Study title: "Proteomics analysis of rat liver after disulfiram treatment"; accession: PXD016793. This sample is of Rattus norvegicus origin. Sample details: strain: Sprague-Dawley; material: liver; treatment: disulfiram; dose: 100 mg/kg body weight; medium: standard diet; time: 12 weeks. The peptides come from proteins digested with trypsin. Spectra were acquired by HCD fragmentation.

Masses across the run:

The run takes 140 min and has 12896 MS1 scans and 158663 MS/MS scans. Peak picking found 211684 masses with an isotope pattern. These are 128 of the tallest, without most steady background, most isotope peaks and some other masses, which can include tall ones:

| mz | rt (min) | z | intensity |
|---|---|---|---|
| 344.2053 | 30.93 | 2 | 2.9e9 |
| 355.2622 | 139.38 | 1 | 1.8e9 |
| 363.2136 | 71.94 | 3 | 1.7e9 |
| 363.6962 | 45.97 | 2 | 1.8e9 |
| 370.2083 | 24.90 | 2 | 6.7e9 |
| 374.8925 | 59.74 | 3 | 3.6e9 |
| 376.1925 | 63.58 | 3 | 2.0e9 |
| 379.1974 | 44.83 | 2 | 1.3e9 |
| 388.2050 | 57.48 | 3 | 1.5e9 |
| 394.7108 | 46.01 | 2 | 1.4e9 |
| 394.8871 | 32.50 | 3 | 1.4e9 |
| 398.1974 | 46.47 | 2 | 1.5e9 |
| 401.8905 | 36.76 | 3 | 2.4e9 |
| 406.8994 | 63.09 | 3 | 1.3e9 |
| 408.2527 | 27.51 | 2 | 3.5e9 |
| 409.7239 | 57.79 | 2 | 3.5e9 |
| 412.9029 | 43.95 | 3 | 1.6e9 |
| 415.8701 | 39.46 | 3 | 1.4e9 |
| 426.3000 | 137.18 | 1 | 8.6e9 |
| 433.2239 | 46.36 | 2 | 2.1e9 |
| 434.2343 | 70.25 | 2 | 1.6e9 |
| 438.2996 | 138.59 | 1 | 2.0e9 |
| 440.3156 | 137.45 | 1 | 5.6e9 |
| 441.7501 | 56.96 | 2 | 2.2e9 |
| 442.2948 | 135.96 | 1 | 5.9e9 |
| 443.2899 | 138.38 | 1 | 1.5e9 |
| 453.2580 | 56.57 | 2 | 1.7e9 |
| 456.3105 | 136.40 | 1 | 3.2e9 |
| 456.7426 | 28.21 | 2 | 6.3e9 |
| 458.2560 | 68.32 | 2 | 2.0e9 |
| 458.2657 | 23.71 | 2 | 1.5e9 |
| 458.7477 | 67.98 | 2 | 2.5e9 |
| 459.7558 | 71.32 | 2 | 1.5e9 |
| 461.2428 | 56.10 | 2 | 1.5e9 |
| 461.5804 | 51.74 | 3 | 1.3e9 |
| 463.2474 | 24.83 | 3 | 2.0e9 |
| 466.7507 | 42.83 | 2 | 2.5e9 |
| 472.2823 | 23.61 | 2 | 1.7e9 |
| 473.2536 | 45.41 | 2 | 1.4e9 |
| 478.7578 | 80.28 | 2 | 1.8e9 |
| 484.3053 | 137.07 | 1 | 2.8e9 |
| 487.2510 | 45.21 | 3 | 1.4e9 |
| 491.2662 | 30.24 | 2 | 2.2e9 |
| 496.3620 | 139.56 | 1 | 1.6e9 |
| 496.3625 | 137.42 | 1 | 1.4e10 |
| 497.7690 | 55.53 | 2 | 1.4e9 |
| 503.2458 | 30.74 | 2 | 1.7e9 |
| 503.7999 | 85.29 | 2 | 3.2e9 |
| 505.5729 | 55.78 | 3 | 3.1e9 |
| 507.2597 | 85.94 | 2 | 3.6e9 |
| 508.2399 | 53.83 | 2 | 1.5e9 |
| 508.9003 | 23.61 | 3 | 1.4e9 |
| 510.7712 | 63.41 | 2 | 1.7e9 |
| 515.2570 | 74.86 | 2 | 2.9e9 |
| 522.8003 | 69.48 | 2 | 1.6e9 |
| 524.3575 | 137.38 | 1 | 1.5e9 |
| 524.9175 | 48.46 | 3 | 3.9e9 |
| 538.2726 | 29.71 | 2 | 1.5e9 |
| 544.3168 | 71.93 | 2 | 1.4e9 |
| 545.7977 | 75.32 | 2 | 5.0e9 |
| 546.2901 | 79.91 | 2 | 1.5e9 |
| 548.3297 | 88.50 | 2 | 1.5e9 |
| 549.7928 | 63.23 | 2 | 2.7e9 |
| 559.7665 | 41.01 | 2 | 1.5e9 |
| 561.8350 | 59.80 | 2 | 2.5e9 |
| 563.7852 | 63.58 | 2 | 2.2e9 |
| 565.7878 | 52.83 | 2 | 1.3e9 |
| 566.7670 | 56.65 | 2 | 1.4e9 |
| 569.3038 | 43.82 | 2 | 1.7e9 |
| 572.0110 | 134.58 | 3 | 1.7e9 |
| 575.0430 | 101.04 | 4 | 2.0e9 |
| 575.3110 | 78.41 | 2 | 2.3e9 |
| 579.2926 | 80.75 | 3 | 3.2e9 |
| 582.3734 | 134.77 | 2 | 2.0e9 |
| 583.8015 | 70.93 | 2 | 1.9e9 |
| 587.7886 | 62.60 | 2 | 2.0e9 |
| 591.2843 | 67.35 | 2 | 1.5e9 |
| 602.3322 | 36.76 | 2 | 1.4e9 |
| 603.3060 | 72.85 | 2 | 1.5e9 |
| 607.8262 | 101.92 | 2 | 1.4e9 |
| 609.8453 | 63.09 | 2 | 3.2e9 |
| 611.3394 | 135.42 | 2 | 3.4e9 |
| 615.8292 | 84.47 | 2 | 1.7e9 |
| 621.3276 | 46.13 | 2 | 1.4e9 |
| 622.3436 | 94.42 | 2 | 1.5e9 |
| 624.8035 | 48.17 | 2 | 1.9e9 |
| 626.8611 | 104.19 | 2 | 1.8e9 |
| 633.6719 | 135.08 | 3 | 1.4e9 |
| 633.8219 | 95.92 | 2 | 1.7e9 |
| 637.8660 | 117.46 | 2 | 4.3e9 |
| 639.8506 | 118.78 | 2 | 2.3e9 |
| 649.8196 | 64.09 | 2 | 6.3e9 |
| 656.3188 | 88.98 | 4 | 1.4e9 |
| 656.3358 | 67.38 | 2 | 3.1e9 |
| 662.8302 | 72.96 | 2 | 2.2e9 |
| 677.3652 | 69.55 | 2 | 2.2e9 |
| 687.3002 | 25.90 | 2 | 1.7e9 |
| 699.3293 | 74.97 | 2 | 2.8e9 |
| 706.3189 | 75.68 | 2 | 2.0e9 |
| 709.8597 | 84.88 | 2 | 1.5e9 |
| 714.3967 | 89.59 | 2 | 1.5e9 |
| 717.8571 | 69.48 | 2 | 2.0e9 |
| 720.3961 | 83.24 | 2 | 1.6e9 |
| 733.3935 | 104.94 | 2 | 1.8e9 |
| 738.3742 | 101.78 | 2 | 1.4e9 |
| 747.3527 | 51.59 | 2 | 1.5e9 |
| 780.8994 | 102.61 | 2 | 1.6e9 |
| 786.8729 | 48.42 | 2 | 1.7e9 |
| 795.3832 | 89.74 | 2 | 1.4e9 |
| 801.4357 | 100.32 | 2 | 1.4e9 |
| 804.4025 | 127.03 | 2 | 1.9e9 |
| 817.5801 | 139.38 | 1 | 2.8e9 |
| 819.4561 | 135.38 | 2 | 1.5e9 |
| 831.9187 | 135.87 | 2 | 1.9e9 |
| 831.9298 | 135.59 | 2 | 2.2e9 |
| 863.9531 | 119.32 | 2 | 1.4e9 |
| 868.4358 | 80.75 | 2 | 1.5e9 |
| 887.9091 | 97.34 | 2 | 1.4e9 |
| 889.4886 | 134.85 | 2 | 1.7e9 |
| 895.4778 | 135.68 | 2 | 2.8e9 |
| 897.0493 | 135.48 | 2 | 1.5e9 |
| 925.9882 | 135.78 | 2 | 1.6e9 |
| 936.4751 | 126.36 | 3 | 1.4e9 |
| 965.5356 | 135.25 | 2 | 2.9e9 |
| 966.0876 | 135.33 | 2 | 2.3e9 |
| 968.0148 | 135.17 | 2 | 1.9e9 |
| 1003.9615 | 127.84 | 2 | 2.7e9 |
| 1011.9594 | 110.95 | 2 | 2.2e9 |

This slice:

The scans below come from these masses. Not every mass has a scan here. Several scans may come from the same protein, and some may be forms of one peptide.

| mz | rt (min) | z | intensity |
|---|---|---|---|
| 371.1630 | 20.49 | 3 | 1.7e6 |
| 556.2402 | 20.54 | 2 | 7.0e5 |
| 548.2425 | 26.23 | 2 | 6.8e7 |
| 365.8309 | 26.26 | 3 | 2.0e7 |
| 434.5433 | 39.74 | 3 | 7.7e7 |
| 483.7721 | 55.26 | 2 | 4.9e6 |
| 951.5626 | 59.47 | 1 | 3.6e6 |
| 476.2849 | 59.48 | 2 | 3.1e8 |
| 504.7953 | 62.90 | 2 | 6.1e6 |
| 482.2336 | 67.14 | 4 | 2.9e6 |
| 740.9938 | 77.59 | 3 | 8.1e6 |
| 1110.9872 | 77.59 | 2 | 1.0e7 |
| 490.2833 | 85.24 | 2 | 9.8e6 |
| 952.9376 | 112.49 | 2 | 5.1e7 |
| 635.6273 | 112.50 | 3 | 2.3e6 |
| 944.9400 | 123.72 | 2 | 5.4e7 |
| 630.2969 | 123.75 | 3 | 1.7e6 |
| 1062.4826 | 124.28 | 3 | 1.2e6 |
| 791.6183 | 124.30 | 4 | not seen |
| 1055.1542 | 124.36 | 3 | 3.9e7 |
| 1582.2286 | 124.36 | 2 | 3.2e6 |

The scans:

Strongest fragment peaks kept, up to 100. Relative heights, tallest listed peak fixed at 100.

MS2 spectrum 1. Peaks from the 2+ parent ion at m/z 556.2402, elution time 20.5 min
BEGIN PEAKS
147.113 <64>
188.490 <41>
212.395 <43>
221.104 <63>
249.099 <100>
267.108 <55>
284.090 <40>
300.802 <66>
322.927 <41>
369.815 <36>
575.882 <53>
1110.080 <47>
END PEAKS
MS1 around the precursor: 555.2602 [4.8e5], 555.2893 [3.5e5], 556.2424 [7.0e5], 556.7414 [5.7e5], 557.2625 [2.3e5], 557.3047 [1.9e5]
Peak labels: 147.113 y1 +K | 267.108 b2 +EH | 249.099 b2-H2O
Assignment: EHM(ox)ETYGTK 90%
Source protein: Sterol carrier protein 2 (Scp2, P11915)

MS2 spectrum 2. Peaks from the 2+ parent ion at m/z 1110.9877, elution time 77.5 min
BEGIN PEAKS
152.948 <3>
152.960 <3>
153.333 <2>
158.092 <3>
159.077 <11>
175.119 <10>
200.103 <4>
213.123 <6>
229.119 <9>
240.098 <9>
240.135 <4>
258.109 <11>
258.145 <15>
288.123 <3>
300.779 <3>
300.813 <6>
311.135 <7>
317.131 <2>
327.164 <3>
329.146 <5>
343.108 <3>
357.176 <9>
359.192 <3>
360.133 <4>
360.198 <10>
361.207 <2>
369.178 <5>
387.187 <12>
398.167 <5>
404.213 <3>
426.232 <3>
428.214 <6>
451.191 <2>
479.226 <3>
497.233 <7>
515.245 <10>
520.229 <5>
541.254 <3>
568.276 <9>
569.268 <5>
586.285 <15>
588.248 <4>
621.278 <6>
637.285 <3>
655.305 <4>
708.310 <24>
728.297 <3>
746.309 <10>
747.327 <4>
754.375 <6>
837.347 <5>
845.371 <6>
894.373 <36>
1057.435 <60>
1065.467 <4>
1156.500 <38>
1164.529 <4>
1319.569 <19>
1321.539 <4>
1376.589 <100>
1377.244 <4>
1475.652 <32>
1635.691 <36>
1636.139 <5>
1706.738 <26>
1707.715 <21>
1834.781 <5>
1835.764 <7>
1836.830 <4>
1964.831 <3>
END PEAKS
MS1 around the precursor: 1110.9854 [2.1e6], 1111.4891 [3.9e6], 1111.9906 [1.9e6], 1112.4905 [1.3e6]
Peak labels: 175.119 y1 +R | 360.198 y3 +GQ | 520.229 y4 +C(cam) | 621.278 y5 +T | 708.310 y6 +S | 837.347 y7 +E | 894.373 y8 +G | 1057.435 y9 +Y | 1156.500 y10 +V | 1319.569 y11 +Y | 1376.589 y12 +G | 1475.652 y13 +V | 1635.691 y14 +C(cam) | 1706.738 y15 +A | 1834.781 y16 +Q | 159.077 b2 +SA | 258.145 b3 +V | 387.187 b4 +E | 515.245 b5 +Q | 586.285 b6 +A | 746.309 b7 +C(cam) | 845.371 b8 +V | 1065.467 b10 +GY | 1164.529 b11 +V | 158.092 y1-NH3 | 240.135 b3-H2O | 369.178 b4-H2O | 497.233 b5-H2O | 568.276 b6-H2O | 728.297 b7-H2O | 359.192 a4 | 200.103 internal-QA | 229.119 internal-VE | 240.098 internal-EQ-H2O | 258.109 internal-EQ | 311.135 internal-EQA-H2O | 329.146 internal-EQA | 357.176 internal-VEQ | 360.133 internal-QAC(cam) | 428.214 internal-AVEQ
Assignment: SAVEQAC(cam)VGYVYGESTC(cam)GQR 99%
Source protein: Sterol carrier protein 2 (Scp2, P11915)

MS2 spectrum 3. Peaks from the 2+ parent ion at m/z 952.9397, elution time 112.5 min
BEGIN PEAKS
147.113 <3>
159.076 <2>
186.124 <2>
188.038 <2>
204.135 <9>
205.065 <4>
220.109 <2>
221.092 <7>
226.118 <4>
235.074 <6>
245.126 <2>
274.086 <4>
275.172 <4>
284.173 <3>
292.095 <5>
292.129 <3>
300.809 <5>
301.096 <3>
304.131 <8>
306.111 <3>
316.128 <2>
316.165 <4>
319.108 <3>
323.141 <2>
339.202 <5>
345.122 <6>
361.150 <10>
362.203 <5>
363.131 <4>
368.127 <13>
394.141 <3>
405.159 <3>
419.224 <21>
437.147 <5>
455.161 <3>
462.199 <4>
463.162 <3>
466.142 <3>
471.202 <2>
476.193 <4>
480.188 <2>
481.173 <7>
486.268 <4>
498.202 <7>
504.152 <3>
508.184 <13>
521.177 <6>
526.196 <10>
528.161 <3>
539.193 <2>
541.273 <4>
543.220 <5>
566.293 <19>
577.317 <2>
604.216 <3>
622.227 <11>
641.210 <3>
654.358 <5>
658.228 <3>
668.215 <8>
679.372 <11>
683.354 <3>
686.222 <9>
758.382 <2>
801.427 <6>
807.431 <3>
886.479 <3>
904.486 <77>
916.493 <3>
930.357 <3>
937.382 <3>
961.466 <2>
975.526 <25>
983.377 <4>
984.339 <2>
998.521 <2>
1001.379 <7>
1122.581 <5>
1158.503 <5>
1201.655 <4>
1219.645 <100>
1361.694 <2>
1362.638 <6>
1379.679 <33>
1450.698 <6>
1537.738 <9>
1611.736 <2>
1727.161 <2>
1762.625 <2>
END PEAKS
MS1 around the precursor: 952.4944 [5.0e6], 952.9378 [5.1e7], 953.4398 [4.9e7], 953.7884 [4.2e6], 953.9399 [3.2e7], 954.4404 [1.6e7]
Peak labels: 147.113 y1 +K | 204.135 y2 +G | 275.172 y3 +A | 362.203 y4 +S | 419.224 y5 +G | 566.293 y6 +F | 679.372 y7 +L | 807.431 y8 +Q | 904.486 y9 +P | 975.526 y10 +A | 1122.581 y11 +F | 1219.645 y12 +P | 1379.679 y13 +C(cam) | 1450.698 y14 +A | 1537.738 y15 +S | 221.092 b2 +YG | 368.127 b3 +M(ox) | 455.161 b4 +S | 526.196 b5 +A | 686.222 b6 +C(cam) | 930.357 b8 +PF | 1001.379 b9 +A | 186.124 y2-H2O | 886.479 y9-H2O | 1362.638 y13-NH3 | 304.131 b3-CH4SO | 437.147 b4-H2O | 462.199 b5-CH4SO | 508.184 b5-H2O | 622.227 b6-CH4SO | 668.215 b6-H2O | 937.382 b9-CH4SO | 983.377 b9-H2O | 498.202 a5 | 658.228 a6 | 159.076 internal-SA | 205.065 internal-GM(ox) | 226.118 internal-PQ | 235.074 internal-M(ox)S | 245.126 internal-PF | 274.086 internal-GM(ox)S-H2O | 292.095 internal-GM(ox)S | 292.129 internal-FGS | 301.096 internal-SAC(cam)-H2O | 306.111 internal-M(ox)SA | 316.165 internal-PFA | 319.108 internal-SAC(cam) | 339.202 internal-PQL | 363.131 internal-GM(ox)SA | 405.159 internal-C(cam)PF | 466.142 internal-M(ox)SAC(cam) | 476.193 internal-AC(cam)PF | 486.268 internal-PQLF | 541.273 internal-PFAPQ | 654.358 internal-PFAPQL
Assignment: YGM(ox)SAC(cam)PFAPQLFGSAGK 99%
Source protein: Sterol carrier protein 2 (Scp2, P11915)

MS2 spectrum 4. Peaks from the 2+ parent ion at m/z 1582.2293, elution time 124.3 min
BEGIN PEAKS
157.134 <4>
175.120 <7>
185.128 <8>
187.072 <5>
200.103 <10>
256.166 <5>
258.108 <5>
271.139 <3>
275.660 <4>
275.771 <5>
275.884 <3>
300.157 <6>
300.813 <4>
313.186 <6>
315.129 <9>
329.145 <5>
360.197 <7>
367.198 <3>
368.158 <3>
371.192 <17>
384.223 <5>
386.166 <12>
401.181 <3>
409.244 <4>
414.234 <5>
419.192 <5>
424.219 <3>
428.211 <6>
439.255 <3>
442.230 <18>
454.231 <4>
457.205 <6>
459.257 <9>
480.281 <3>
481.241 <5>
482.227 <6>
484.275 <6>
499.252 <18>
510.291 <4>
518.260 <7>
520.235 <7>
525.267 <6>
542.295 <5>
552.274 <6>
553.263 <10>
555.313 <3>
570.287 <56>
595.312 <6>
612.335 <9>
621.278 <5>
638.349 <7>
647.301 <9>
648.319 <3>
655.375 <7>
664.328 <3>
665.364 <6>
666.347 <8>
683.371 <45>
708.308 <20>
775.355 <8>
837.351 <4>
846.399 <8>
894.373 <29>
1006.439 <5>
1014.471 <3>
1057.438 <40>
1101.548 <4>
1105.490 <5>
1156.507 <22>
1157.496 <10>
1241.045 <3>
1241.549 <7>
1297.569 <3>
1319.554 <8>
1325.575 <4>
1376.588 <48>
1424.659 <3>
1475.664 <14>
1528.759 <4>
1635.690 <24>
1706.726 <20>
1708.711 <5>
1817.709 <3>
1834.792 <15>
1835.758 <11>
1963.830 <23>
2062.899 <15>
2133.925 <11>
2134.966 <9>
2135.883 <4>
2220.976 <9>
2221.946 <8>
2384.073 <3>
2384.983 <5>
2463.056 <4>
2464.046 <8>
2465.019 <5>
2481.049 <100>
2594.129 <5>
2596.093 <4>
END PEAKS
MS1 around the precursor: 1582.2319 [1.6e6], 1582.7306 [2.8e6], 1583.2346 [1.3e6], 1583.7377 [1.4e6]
Relative to scan 2, this peptide measures about 942.48 Da heavier. Shared peaks include scan 2's y9, y10, y11, y12, y13, y14, y15 and y16. Shifted by that mass: scan 2's b2 to 1101.548 (b11 here), b6 to 1528.759 (b15 here).
Peak labels: 175.120 y1 +R | 360.197 y3 +GQ | 520.235 y4 +C(cam) | 621.278 y5 +T | 708.308 y6 +S | 837.351 y7 +E | 894.373 y8 +G | 1057.438 y9 +Y | 1156.507 y10 +V | 1319.554 y11 +Y | 1376.588 y12 +G | 1475.664 y13 +V | 1635.690 y14 +C(cam) | 1706.726 y15 +A | 1834.792 y16 +Q | 1963.830 y17 +E | 2062.899 y18 +V | 2133.925 y19 +A | 2220.976 y20 +S | 2481.049 y22 +PY | 1241.045 y22++ | 1297.569 y23++ +I | 185.128 b2 +AL | 256.166 b3 +A | 371.192 b4 +D | 442.230 b5 +A | 570.287 b6 +Q | 683.371 b7 +I | 1101.548 b11 | 1528.759 b15 | 2463.056 y22-H2O | 2464.046 y22-NH3 | 424.219 b5-H2O | 552.274 b6-H2O | 553.263 b6-NH3 | 665.364 b7-H2O | 666.347 b7-NH3 | 157.134 a2 | 414.234 a5 | 542.295 a6 | 655.375 a7 | 187.072 internal-AD | 200.103 internal-AQ | 258.108 internal-EQ | 300.157 internal-LAD | 313.186 internal-AQI | 315.129 internal-DAQ | 329.145 internal-EQA | 386.166 internal-ADAQ | 419.192 internal-PYSA | 428.211 internal-DAQI | 518.260 internal-PYSAV | 647.301 internal-PYSAVE | 1241.549 y22++ iso1
Assignment: ALADAQIPYSAVEQAC(cam)VGYVYGESTC(cam)GQR 99%
Source protein: a variant or close relative of Sterol carrier protein 2 (Scp2, P11915)

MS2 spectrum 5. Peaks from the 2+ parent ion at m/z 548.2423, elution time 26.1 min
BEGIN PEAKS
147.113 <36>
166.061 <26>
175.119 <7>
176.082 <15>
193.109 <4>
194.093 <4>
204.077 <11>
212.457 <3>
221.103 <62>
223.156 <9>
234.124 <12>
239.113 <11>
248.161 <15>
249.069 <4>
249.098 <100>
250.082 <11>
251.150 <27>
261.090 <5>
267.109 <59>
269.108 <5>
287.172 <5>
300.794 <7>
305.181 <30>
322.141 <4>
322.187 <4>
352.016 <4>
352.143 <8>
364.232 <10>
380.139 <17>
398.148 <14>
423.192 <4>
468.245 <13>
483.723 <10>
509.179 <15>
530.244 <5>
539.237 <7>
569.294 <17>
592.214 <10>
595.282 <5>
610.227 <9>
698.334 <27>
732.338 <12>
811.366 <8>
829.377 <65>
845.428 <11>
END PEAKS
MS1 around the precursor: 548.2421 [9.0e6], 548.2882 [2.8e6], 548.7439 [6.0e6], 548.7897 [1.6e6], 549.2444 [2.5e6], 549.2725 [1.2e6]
Peak labels: 147.113 y1 +K | 248.161 y2 +T | 305.181 y3 +G | 468.245 y4 +Y | 569.294 y5 +T | 698.334 y6 +E | 829.377 y7 +M | 483.723 y8++ +H | 267.109 b2 +EH | 398.148 b3 +M | 287.172 y3-H2O | 811.366 y7-H2O | 249.098 b2-H2O | 380.139 b3-H2O | 509.179 b4-H2O | 610.227 b5-H2O | 239.113 a2 | 539.237 parent-H2O++ | 261.090 internal-ME | 269.108 internal-HM | 322.141 internal-TYG
Assignment: EHMETYGTK 99%
Source protein: Sterol carrier protein 2 (Scp2, P11915)
Further peaks fit a co-eluting peptide: IHLHGNNYK (2+), giving 251.150 b2 | 364.232 b3 | 595.282 y5 | 732.338 y6 | 845.428 y7

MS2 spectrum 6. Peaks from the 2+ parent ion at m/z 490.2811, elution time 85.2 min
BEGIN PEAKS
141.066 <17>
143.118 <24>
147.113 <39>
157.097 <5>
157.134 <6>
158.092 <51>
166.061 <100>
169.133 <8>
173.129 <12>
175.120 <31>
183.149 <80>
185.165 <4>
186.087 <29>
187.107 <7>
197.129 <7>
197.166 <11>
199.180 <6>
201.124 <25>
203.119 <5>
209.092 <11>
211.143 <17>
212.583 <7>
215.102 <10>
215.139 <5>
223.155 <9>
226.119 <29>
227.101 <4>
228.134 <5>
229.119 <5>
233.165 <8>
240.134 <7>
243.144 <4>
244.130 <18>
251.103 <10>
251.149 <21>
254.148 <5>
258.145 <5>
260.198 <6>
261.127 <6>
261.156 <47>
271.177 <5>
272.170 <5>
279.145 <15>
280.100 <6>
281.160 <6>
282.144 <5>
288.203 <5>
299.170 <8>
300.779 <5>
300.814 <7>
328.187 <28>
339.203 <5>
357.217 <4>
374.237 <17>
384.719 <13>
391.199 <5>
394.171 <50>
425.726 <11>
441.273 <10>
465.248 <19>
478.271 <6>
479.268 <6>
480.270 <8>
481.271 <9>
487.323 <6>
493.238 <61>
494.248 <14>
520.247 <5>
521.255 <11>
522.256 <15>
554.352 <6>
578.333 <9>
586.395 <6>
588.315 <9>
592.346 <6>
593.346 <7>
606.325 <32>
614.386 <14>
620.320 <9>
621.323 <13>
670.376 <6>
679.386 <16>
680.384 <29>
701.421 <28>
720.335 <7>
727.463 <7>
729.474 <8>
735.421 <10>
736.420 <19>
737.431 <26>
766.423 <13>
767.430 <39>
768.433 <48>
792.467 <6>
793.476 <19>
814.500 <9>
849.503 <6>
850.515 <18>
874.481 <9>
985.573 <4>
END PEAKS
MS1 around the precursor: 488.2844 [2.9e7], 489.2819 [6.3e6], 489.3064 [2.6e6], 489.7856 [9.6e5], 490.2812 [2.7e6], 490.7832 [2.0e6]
Peak labels: 147.113 y1 +K | 261.156 y2 +N | 374.237 y3 +I | 487.323 y4 +L | 586.395 y5 +V | 701.421 y6 +D | 814.500 y7 +I | 166.061 b1 +(fo)-H | 279.145 b2 +I | 394.171 b3 +D | 493.238 b4 +V | 606.325 b5 +L | 243.144 y2-H2O | 244.130 y2-NH3 | 357.217 y3-NH3 | 588.315 b5-H2O | 251.149 a2 | 465.248 a4 | 578.333 a5 | 328.187 internal-IDV | 441.273 internal-IDVL
Assignment: (fo)-HIDVLINK 90%
Source protein: Sterol carrier protein 2 (Scp2, P11915)

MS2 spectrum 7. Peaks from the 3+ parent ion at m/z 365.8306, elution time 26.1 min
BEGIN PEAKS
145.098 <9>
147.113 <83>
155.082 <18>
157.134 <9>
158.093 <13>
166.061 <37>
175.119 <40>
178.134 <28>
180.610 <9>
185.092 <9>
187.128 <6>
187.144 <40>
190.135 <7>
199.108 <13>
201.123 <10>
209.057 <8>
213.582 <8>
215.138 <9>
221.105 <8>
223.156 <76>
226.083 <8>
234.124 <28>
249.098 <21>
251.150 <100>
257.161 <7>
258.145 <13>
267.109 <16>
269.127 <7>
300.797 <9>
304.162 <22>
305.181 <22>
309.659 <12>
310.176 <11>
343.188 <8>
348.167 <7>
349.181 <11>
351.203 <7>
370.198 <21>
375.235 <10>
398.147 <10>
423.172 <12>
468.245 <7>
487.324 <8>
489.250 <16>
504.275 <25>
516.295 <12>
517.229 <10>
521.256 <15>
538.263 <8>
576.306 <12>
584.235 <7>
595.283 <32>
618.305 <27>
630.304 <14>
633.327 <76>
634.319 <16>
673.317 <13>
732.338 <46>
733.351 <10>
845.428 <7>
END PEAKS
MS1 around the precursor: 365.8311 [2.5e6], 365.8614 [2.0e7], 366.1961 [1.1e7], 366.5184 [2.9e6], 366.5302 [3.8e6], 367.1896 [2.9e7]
The same neutral mass as scan 5, in a different charge state and at about the same time. The peaks in common include that scan's b2, b3, y1, y3 and y4.
Peak labels: 147.113 y1 +K | 305.181 y3 +GT | 468.245 y4 +Y | 267.109 b2 +EH | 398.147 b3 +M | 249.098 b2-H2O
Assignment: EHMETYGTK 90%
Source protein: Sterol carrier protein 2 (Scp2, P11915)

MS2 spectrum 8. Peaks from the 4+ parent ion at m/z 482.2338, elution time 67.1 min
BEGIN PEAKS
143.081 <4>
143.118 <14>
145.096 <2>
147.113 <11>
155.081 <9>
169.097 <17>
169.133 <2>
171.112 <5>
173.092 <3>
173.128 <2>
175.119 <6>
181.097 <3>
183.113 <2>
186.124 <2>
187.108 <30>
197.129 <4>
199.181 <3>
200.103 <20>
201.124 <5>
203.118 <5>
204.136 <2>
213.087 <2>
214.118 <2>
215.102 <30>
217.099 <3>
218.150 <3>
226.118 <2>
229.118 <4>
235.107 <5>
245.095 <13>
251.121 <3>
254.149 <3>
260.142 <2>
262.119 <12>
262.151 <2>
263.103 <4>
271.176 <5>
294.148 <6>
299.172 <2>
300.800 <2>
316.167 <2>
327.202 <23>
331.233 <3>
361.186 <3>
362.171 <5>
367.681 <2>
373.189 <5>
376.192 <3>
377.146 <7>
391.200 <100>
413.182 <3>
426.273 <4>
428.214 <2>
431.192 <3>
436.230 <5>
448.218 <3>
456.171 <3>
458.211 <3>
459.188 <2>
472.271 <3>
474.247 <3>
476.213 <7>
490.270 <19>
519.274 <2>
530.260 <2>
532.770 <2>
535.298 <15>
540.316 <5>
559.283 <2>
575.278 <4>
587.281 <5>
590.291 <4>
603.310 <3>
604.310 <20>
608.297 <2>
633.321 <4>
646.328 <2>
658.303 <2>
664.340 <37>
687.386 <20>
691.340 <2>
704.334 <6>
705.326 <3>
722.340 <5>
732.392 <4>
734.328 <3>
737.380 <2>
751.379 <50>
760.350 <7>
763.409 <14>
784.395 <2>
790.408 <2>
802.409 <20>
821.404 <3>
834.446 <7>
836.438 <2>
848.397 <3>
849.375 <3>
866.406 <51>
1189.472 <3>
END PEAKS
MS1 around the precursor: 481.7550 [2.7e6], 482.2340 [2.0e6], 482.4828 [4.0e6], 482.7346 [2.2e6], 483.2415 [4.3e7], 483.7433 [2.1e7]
Peak labels: 147.113 y1 +K | 218.150 y2 +A | 331.233 y3 +L | 821.404 y7 | 532.770 y9++ +SR | 590.291 y10++ +N(deam) | 760.350 y14++ | 201.124 y2-NH3 | 251.121 a2
Assignment: FMKPGGEN(deam)SRDYPDLAK 60% / something else 40%
Source protein: Sterol carrier protein 2 (Scp2, P11915), if the peptide is right

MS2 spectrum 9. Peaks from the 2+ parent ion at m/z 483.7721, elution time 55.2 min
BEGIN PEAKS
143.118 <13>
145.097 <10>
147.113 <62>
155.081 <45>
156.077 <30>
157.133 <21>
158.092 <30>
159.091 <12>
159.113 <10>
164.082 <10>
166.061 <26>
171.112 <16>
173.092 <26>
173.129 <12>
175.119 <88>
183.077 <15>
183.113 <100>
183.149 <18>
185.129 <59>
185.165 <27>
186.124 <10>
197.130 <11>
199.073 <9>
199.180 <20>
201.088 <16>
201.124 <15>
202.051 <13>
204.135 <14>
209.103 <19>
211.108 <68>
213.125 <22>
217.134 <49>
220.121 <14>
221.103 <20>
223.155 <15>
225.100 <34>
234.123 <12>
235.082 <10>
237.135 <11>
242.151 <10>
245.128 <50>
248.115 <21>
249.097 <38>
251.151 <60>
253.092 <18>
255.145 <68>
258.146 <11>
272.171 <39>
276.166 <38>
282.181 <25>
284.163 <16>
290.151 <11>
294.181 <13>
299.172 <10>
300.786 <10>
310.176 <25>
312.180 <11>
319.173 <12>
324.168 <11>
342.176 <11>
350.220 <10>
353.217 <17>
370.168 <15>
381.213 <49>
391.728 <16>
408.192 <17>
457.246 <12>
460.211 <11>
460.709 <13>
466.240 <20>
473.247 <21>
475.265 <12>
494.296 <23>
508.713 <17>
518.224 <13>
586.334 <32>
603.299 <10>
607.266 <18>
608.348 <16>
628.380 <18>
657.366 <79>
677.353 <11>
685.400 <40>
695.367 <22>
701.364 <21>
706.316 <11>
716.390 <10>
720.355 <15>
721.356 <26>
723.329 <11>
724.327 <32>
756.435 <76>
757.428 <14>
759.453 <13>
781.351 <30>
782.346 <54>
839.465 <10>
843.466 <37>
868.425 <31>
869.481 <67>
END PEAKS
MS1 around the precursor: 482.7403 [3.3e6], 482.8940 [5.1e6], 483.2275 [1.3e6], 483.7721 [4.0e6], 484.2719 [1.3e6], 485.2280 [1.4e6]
Peak labels: 175.119 y1 +R | 272.171 y2 +P | 473.247 y4 +NS | 586.334 y5 +L | 657.366 y6 +A | 756.435 y7 +V | 843.466 y8 +S | 211.108 b2 +(+26)-PS | 310.176 b3 +V | 381.213 b4 +A | 494.296 b5 +L | 695.367 b7 +NS | 158.092 y1-NH3 | 255.145 y2-NH3 | 342.176 y3-NH3 | 183.113 a2 | 282.181 a3 | 353.217 a4 | 258.146 internal-SVA | 299.172 internal-ALN
Assignment: (+26)-PSVALNSPR 90%
Source protein: Sterol carrier protein 2 (Scp2, P11915)

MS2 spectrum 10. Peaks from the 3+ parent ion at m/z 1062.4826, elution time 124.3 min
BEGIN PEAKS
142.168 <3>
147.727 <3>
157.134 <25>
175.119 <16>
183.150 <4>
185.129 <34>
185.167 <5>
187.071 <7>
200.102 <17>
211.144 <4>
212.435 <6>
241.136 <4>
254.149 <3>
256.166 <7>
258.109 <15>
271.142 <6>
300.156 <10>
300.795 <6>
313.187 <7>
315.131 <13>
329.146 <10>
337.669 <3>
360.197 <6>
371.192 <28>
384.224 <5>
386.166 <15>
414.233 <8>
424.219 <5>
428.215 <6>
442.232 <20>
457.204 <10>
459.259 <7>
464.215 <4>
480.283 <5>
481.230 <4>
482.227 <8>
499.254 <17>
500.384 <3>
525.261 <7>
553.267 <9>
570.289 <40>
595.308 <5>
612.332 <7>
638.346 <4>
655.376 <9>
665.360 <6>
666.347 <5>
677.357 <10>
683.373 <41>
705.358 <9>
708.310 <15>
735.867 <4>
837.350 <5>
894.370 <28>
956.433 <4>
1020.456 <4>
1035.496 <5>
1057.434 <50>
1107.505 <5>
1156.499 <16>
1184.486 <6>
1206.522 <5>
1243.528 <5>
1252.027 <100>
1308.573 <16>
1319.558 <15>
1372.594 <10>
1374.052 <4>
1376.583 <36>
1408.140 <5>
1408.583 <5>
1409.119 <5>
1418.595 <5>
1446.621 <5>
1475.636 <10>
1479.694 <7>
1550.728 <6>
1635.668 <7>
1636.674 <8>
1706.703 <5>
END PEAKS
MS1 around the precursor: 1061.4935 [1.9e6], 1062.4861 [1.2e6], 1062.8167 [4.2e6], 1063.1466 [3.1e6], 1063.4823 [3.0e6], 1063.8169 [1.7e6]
Relative to scan 4, the neutral mass is about 21.98 Da heavier. Recurring here: scan 4's y8, y9, y10, y11, y12, y13, y14 and y15. Moved by the same mass, divided by the ion's charge: that scan's b15 to 1550.728, y22++ to 1252.027, y23++ to 1308.573.
Peak labels: 175.119 y1 +R | 360.197 y3 +GQ | 708.310 y6 +STC(cam) | 837.350 y7 +E | 894.370 y8 +G | 1057.434 y9 +Y | 1156.499 y10 +V | 1319.558 y11 +Y | 1376.583 y12 +G | 1475.636 y13 +V | 1635.668 y14 +C(cam) | 1706.703 y15 +A | 1252.027 y22++ | 1308.573 y23++ +I | 1372.594 y24++ +Q | 1408.140 y25++ +A | 185.129 b2 +AL | 256.166 b3 +A | 371.192 b4 +D | 442.232 b5 +A | 570.289 b6 +Q | 683.373 b7 +I | 1479.694 b14 | 1550.728 b15 +A | 1243.528 y22-NH3++ | 424.219 b5-H2O | 553.267 b6-NH3 | 665.360 b7-H2O | 666.347 b7-NH3 | 157.134 a2 | 414.233 a5 | 655.376 a7 | 183.150 internal-IP-CO | 187.071 internal-AD | 200.102 internal-AQ | 211.144 internal-IP | 258.109 internal-ADA | 300.156 internal-LAD | 313.187 internal-AQI | 315.131 internal-DAQ | 386.166 internal-ADAQ | 428.215 internal-DAQI | 1636.674 y14 iso1
Assignment: ALADAQIPYSAVEQAC(cam)VGYVYGESTC(cam)GQR plus a sodium ion in place of a proton (+21.982 Da), site not determined 90%
Source protein: a variant or close relative of Sterol carrier protein 2 (Scp2, P11915)

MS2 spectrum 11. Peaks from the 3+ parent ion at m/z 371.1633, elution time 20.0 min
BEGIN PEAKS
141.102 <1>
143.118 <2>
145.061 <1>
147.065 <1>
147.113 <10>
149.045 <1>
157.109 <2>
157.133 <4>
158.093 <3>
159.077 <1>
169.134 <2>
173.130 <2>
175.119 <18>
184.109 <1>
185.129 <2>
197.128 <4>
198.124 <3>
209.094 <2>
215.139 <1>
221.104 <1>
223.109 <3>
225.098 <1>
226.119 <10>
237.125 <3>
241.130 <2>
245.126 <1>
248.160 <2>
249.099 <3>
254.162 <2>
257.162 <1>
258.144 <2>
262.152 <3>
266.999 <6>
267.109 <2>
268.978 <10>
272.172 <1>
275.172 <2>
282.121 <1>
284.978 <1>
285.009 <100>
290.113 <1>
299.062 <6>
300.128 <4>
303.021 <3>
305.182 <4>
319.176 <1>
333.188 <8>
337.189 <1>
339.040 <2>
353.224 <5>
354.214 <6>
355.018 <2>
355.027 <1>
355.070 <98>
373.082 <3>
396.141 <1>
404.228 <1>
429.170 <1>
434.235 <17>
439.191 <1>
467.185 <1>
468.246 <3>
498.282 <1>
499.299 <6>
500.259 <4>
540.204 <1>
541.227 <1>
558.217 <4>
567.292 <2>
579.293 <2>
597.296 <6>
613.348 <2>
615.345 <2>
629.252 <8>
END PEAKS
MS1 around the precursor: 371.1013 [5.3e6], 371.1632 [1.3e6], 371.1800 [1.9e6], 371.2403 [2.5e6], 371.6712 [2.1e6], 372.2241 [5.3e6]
Relative to scan 5, the neutral mass is about 16.00 Da heavier. The peaks in common include that scan's b2, y1, y2, y3 and y4.
Peak labels: 147.113 y1 +K | 248.160 y2 +T | 305.182 y3 +G | 468.246 y4 +Y | 267.109 b2 +EH | 249.099 b2-H2O
Assignment: EHM(ox)ETYGTK 90%
Source protein: Sterol carrier protein 2 (Scp2, P11915)

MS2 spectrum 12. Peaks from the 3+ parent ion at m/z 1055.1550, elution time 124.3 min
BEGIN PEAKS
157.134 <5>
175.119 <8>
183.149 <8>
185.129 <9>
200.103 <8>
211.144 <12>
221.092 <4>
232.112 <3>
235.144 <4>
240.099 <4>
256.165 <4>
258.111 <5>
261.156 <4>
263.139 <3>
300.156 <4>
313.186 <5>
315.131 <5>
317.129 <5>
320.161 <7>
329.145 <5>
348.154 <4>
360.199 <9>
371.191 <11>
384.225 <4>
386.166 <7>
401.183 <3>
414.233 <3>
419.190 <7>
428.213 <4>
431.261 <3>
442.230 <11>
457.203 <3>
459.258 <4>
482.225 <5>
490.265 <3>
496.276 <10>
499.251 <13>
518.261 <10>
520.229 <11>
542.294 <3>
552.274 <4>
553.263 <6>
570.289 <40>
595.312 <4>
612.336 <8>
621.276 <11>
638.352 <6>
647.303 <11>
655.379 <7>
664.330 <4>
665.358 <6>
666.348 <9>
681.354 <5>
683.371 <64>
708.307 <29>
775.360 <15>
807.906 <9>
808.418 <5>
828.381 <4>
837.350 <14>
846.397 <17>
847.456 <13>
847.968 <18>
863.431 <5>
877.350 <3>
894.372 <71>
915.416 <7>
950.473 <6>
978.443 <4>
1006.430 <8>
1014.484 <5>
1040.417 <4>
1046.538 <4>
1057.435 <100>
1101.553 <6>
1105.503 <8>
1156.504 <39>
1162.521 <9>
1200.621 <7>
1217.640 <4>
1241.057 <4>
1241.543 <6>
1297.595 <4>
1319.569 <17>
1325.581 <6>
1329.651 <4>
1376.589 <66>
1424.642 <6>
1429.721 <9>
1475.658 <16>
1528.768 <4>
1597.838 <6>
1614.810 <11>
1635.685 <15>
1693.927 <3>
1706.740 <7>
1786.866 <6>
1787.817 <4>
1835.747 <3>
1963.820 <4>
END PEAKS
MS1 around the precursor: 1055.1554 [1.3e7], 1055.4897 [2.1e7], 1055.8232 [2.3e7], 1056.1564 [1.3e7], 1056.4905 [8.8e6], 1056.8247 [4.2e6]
The same neutral mass as scan 4, at another charge and at about the same time. Shared peaks include scan 4's y10, y11, y12, y13, y14, y15, y17 and y23++.
Peak labels: 175.119 y1 +R | 360.199 y3 +GQ | 520.229 y4 +C(cam) | 621.276 y5 +T | 708.307 y6 +S | 837.350 y7 +E | 894.372 y8 +G | 1057.435 y9 +Y | 1156.504 y10 +V | 1319.569 y11 +Y | 1376.589 y12 +G | 1475.658 y13 +V | 1635.685 y14 +C(cam) | 1706.740 y15 +A | 1963.820 y17 +EQ | 1297.595 y23++ | 185.129 b2 +AL | 256.165 b3 +A | 371.191 b4 +D | 442.230 b5 +A | 570.289 b6 +Q | 683.371 b7 +I | 1101.553 b11 | 1200.621 b12 +V | 1528.768 b15 +EQA | 877.350 y8-NH3 | 1040.417 y9-NH3 | 552.274 b6-H2O | 553.263 b6-NH3 | 665.358 b7-H2O | 666.348 b7-NH3 | 157.134 a2 | 414.233 a5 | 542.294 a6 | 655.379 a7 | 183.149 internal-IP-CO | 200.103 internal-AQ | 211.144 internal-IP | 221.092 internal-GY | 235.144 internal-YV-CO | 263.139 internal-YV | 300.156 internal-LAD | 313.186 internal-AQI | 315.131 internal-DAQ | 317.129 internal-C(cam)VG | 320.161 internal-VGY | 329.145 internal-EQA | 348.154 internal-PYS | 386.166 internal-ADAQ | 419.190 internal-PYSA | 428.213 internal-DAQI | 518.261 internal-PYSAV | 647.303 internal-PYSAVE
Assignment: ALADAQIPYSAVEQAC(cam)VGYVYGESTC(cam)GQR 99%
Source protein: a variant or close relative of Sterol carrier protein 2 (Scp2, P11915)

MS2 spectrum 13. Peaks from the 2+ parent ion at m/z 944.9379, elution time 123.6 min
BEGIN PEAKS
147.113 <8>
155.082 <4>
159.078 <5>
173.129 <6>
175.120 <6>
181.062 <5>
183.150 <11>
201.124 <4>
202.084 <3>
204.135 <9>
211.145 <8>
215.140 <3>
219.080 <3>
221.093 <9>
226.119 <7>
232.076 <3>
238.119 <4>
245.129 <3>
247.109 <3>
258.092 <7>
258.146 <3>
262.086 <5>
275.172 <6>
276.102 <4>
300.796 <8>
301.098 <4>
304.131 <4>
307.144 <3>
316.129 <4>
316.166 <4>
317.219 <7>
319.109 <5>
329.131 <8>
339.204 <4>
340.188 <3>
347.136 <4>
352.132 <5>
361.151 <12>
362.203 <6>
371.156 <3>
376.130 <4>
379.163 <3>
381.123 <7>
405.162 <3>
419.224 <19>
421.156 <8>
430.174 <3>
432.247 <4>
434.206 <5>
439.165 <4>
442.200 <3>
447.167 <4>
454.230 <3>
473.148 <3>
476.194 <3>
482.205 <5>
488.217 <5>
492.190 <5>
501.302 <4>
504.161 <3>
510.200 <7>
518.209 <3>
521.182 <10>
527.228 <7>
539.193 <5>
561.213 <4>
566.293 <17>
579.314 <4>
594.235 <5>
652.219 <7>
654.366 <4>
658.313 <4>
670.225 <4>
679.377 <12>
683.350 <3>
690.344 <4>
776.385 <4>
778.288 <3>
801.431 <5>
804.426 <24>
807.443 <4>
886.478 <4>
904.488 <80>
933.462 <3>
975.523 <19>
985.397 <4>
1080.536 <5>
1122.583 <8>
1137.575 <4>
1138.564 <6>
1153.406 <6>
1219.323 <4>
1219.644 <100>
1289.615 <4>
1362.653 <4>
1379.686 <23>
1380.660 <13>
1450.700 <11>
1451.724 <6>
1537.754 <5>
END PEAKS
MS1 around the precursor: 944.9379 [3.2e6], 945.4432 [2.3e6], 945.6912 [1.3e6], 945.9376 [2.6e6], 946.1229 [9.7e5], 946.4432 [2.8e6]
Relative to scan 3, this peptide measures about 16.00 Da lighter. Recurring here: that scan's y8, y9, y10, y11, y12, y13, y14 and y15. Shifted by that mass: scan 3's b3 to 352.132, b4 to 439.165, b5 to 510.200, b6 to 670.225, b9 to 985.397.
Peak labels: 147.113 y1 +K | 204.135 y2 +G | 275.172 y3 +A | 362.203 y4 +S | 419.224 y5 +G | 566.293 y6 +F | 679.377 y7 +L | 807.443 y8 +Q | 904.488 y9 +P | 975.523 y10 +A | 1122.583 y11 +F | 1219.644 y12 +P | 1379.686 y13 +C(cam) | 690.344 y13++ | 1450.700 y14 +A | 1537.754 y15 +S | 221.093 b2 +YG | 352.132 b3 +M | 439.165 b4 +S | 510.200 b5 +A | 670.225 b6 +C(cam) | 985.397 b9 +PFA | 258.146 y3-NH3 | 886.478 y9-H2O | 1362.653 y13-NH3 | 421.156 b4-H2O | 492.190 b5-H2O | 652.219 b6-H2O | 482.205 a5 | 159.078 internal-SA | 219.080 internal-MS | 226.119 internal-PQ | 232.076 internal-AC(cam) | 245.129 internal-PF | 258.092 internal-C(cam)P | 276.102 internal-GMS | 301.098 internal-SAC(cam)-H2O | 316.166 internal-PFA | 319.109 internal-SAC(cam) | 339.204 internal-PQL | 347.136 internal-GMSA | 405.162 internal-C(cam)PF | 476.194 internal-AC(cam)PF
Assignment: YGMSAC(cam)PFAPQLFGSAGK 99%
Source protein: Sterol carrier protein 2 (Scp2, P11915)

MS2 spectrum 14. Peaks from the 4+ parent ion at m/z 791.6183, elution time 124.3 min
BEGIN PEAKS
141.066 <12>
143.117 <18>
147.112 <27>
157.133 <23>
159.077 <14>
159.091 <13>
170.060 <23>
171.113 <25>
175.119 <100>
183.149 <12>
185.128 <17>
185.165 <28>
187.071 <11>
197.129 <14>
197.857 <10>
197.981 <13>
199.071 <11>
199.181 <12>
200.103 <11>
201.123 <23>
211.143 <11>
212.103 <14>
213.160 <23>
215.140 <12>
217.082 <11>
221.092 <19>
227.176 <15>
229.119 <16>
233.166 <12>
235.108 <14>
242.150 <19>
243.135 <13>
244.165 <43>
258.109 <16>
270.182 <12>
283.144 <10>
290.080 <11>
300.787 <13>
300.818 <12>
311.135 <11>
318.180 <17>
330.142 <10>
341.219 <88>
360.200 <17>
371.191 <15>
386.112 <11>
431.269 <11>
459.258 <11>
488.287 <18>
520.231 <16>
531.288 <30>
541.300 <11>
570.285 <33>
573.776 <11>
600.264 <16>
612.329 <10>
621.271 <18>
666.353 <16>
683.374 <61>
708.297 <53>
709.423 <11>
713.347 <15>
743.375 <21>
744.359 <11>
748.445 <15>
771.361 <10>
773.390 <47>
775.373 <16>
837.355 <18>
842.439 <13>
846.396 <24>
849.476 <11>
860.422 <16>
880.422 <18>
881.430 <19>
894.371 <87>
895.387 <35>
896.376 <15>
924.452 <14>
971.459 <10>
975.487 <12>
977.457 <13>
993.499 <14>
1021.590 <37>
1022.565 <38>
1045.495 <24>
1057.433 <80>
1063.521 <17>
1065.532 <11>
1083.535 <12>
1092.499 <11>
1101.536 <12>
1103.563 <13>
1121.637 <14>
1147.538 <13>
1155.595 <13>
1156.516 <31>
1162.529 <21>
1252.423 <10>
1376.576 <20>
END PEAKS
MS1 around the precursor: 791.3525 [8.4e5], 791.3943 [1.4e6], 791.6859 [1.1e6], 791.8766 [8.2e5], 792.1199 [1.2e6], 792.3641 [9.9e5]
Same neutral mass as scan 4, in a different charge state and at about the same time. Shared peaks include that scan's y4, y5, y6, y7, y8, y9, y10 and y12.
Peak labels: 175.119 y1 +R | 360.200 y3 +GQ | 520.231 y4 +C(cam) | 621.271 y5 +T | 708.297 y6 +S | 837.355 y7 +E | 894.371 y8 +G | 1057.433 y9 +Y | 1156.516 y10 +V | 1376.576 y12 +GY | 185.128 b2 +AL | 371.191 b4 +AD | 570.285 b6 +AQ | 683.374 b7 +I | 1101.536 b11 | 666.353 b7-NH3 | 1083.535 b11-H2O | 157.133 a2 | 258.109 internal-ADA
Assignment: ALADAQIPYSAVEQAC(cam)VGYVYGESTC(cam)GQR 99%
Source protein: a variant or close relative of Sterol carrier protein 2 (Scp2, P11915)

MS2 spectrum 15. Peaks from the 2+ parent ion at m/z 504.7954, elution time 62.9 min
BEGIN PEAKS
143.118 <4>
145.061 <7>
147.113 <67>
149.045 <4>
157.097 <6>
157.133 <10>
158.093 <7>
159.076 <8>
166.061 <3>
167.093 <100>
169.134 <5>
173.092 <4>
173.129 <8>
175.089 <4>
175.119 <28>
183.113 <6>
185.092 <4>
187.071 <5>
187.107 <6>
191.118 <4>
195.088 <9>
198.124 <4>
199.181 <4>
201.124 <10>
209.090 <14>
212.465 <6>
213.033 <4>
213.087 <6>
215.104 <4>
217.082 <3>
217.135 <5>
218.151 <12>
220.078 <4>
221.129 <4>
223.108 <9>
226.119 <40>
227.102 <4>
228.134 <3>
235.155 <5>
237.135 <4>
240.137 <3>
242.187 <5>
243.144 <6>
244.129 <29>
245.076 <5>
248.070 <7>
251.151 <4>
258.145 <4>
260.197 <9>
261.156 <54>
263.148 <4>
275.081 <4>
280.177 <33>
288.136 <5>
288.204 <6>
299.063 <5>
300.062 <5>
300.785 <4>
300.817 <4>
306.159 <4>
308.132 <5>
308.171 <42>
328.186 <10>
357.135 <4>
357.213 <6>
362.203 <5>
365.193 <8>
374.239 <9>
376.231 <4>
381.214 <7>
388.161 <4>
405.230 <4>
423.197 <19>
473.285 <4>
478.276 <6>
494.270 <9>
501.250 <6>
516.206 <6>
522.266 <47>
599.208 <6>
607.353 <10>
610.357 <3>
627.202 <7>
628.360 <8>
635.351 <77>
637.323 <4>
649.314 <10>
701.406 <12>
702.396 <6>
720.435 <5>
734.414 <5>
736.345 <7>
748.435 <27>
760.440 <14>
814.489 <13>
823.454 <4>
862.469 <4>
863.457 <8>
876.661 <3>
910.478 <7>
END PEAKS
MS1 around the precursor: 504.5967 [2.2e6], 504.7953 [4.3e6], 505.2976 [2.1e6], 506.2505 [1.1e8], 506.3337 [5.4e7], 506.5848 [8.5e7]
Compared with scan 6, this peptide measures about 29.03 Da heavier. Recurring here: scan 6's y1, y2 and y3. Shifted by that mass: that scan's b2 to 308.171, b3 to 423.197, b4 to 522.266, b5 to 635.351.
Peak labels: 147.113 y1 +K | 261.156 y2 +N | 374.239 y3 +I | 308.171 b2 +H(cam)I | 423.197 b3 +D | 522.266 b4 +V | 635.351 b5 +L | 748.435 b6 +I | 862.469 b7 +N | 243.144 y2-H2O | 244.129 y2-NH3 | 357.213 y3-NH3 | 167.093 a1 | 280.177 a2 | 494.270 a4 | 607.353 a5 | 720.435 a6 | 187.107 internal-DV-CO | 215.104 internal-DV | 228.134 internal-IN | 328.186 internal-IDV
Assignment: H(cam)IDVLINK 65% / (cam)-HIDVLINK 25%
Source protein: Sterol carrier protein 2 (Scp2, P11915)

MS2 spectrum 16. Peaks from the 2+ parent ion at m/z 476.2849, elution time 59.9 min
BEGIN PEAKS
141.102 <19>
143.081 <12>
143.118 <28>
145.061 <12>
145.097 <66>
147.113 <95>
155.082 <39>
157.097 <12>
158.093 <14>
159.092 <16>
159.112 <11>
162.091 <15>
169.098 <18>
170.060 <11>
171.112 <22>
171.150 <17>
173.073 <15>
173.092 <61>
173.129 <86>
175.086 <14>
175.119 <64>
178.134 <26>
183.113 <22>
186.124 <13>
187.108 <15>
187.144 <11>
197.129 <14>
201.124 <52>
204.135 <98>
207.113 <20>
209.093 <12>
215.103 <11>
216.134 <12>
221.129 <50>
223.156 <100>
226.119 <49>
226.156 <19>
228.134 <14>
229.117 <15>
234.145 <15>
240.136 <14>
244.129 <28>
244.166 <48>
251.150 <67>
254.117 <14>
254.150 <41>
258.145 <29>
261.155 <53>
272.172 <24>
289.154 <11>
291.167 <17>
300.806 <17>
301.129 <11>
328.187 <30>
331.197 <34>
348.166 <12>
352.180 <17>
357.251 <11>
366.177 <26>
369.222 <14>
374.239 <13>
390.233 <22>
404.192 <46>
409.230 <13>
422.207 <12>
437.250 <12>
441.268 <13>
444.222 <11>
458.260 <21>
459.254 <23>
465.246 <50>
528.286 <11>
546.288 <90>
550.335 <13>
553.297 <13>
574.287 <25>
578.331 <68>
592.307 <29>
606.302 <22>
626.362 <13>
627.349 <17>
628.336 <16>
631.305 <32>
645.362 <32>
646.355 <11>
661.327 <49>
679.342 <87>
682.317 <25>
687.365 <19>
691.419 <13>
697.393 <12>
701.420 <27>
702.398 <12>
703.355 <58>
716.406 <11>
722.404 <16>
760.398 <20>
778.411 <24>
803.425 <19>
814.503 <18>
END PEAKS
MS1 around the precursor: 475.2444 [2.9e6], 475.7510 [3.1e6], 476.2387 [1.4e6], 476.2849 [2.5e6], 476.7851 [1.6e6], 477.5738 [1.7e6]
Compared with scan 6, the neutral mass is about 27.99 Da lighter. Recurring here: scan 6's y1, y2, y3, y6 and y7. Moved by the same mass: scan 6's b2 to 251.150, b3 to 366.177, b4 to 465.246, b5 to 578.331.
Peak labels: 147.113 y1 +K | 261.155 y2 +N | 374.239 y3 +I | 244.166 y4++ +L | 701.420 y6 +DV | 814.503 y7 +I | 251.150 b2 +HI | 366.177 b3 +D | 465.246 b4 +V | 578.331 b5 +L | 691.419 b6 +I | 244.129 y2-NH3 | 348.166 b3-H2O | 223.156 a2 | 437.250 a4 | 550.335 a5 | 328.187 internal-IDV | 441.268 internal-IDVL
Assignment: HIDVLINK 99%
Source protein: Sterol carrier protein 2 (Scp2, P11915)

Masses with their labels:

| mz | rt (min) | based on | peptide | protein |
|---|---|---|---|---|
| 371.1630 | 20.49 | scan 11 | EHM(ox)ETYGTK | Scp2 |
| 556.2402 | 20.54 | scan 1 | EHM(ox)ETYGTK | Scp2 |
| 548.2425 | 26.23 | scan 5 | EHMETYGTK | Scp2 |
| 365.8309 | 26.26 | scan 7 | EHMETYGTK | Scp2 |
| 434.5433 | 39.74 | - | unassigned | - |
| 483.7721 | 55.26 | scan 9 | (+26)-PSVALNSPR | Scp2 |
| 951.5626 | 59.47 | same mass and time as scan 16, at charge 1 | HIDVLINK | Scp2 |
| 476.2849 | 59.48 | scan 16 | HIDVLINK | Scp2 |
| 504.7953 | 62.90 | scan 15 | H(cam)IDVLINK (site uncertain) | Scp2 |
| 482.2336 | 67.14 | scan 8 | FMKPGGEN(deam)SRDYPDLAK (uncertain) | Scp2, if the peptide is right |
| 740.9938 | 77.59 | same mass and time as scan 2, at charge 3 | SAVEQAC(cam)VGYVYGESTC(cam)GQR | Scp2 |
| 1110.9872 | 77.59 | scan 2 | SAVEQAC(cam)VGYVYGESTC(cam)GQR | Scp2 |
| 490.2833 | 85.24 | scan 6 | (fo)-HIDVLINK | Scp2 |
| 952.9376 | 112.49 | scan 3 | YGM(ox)SAC(cam)PFAPQLFGSAGK | Scp2 |
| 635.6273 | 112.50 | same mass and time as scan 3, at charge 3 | YGM(ox)SAC(cam)PFAPQLFGSAGK | Scp2 |
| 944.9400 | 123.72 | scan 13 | YGMSAC(cam)PFAPQLFGSAGK | Scp2 |
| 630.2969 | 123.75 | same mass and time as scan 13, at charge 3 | YGMSAC(cam)PFAPQLFGSAGK | Scp2 |
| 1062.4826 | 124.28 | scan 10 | ALADAQIPYSAVEQAC(cam)VGYVYGESTC(cam)GQR, carrying a sodium ion in place of a proton (+21.982 Da) at an undetermined site | a variant or close relative of Scp2 |
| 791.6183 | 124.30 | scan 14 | ALADAQIPYSAVEQAC(cam)VGYVYGESTC(cam)GQR | a variant or close relative of Scp2 |
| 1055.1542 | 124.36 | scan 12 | ALADAQIPYSAVEQAC(cam)VGYVYGESTC(cam)GQR | a variant or close relative of Scp2 |
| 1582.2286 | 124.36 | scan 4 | ALADAQIPYSAVEQAC(cam)VGYVYGESTC(cam)GQR | a variant or close relative of Scp2 |

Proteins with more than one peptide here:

- Scans 1, 2, 3, 4, 5, 6, 7, 9, 10, 11, 12, 13, 14, 15 and 16: 6 peptides of Sterol carrier protein 2 (Scp2, P11915) or of its close relatives. Scan 8 may belong here too.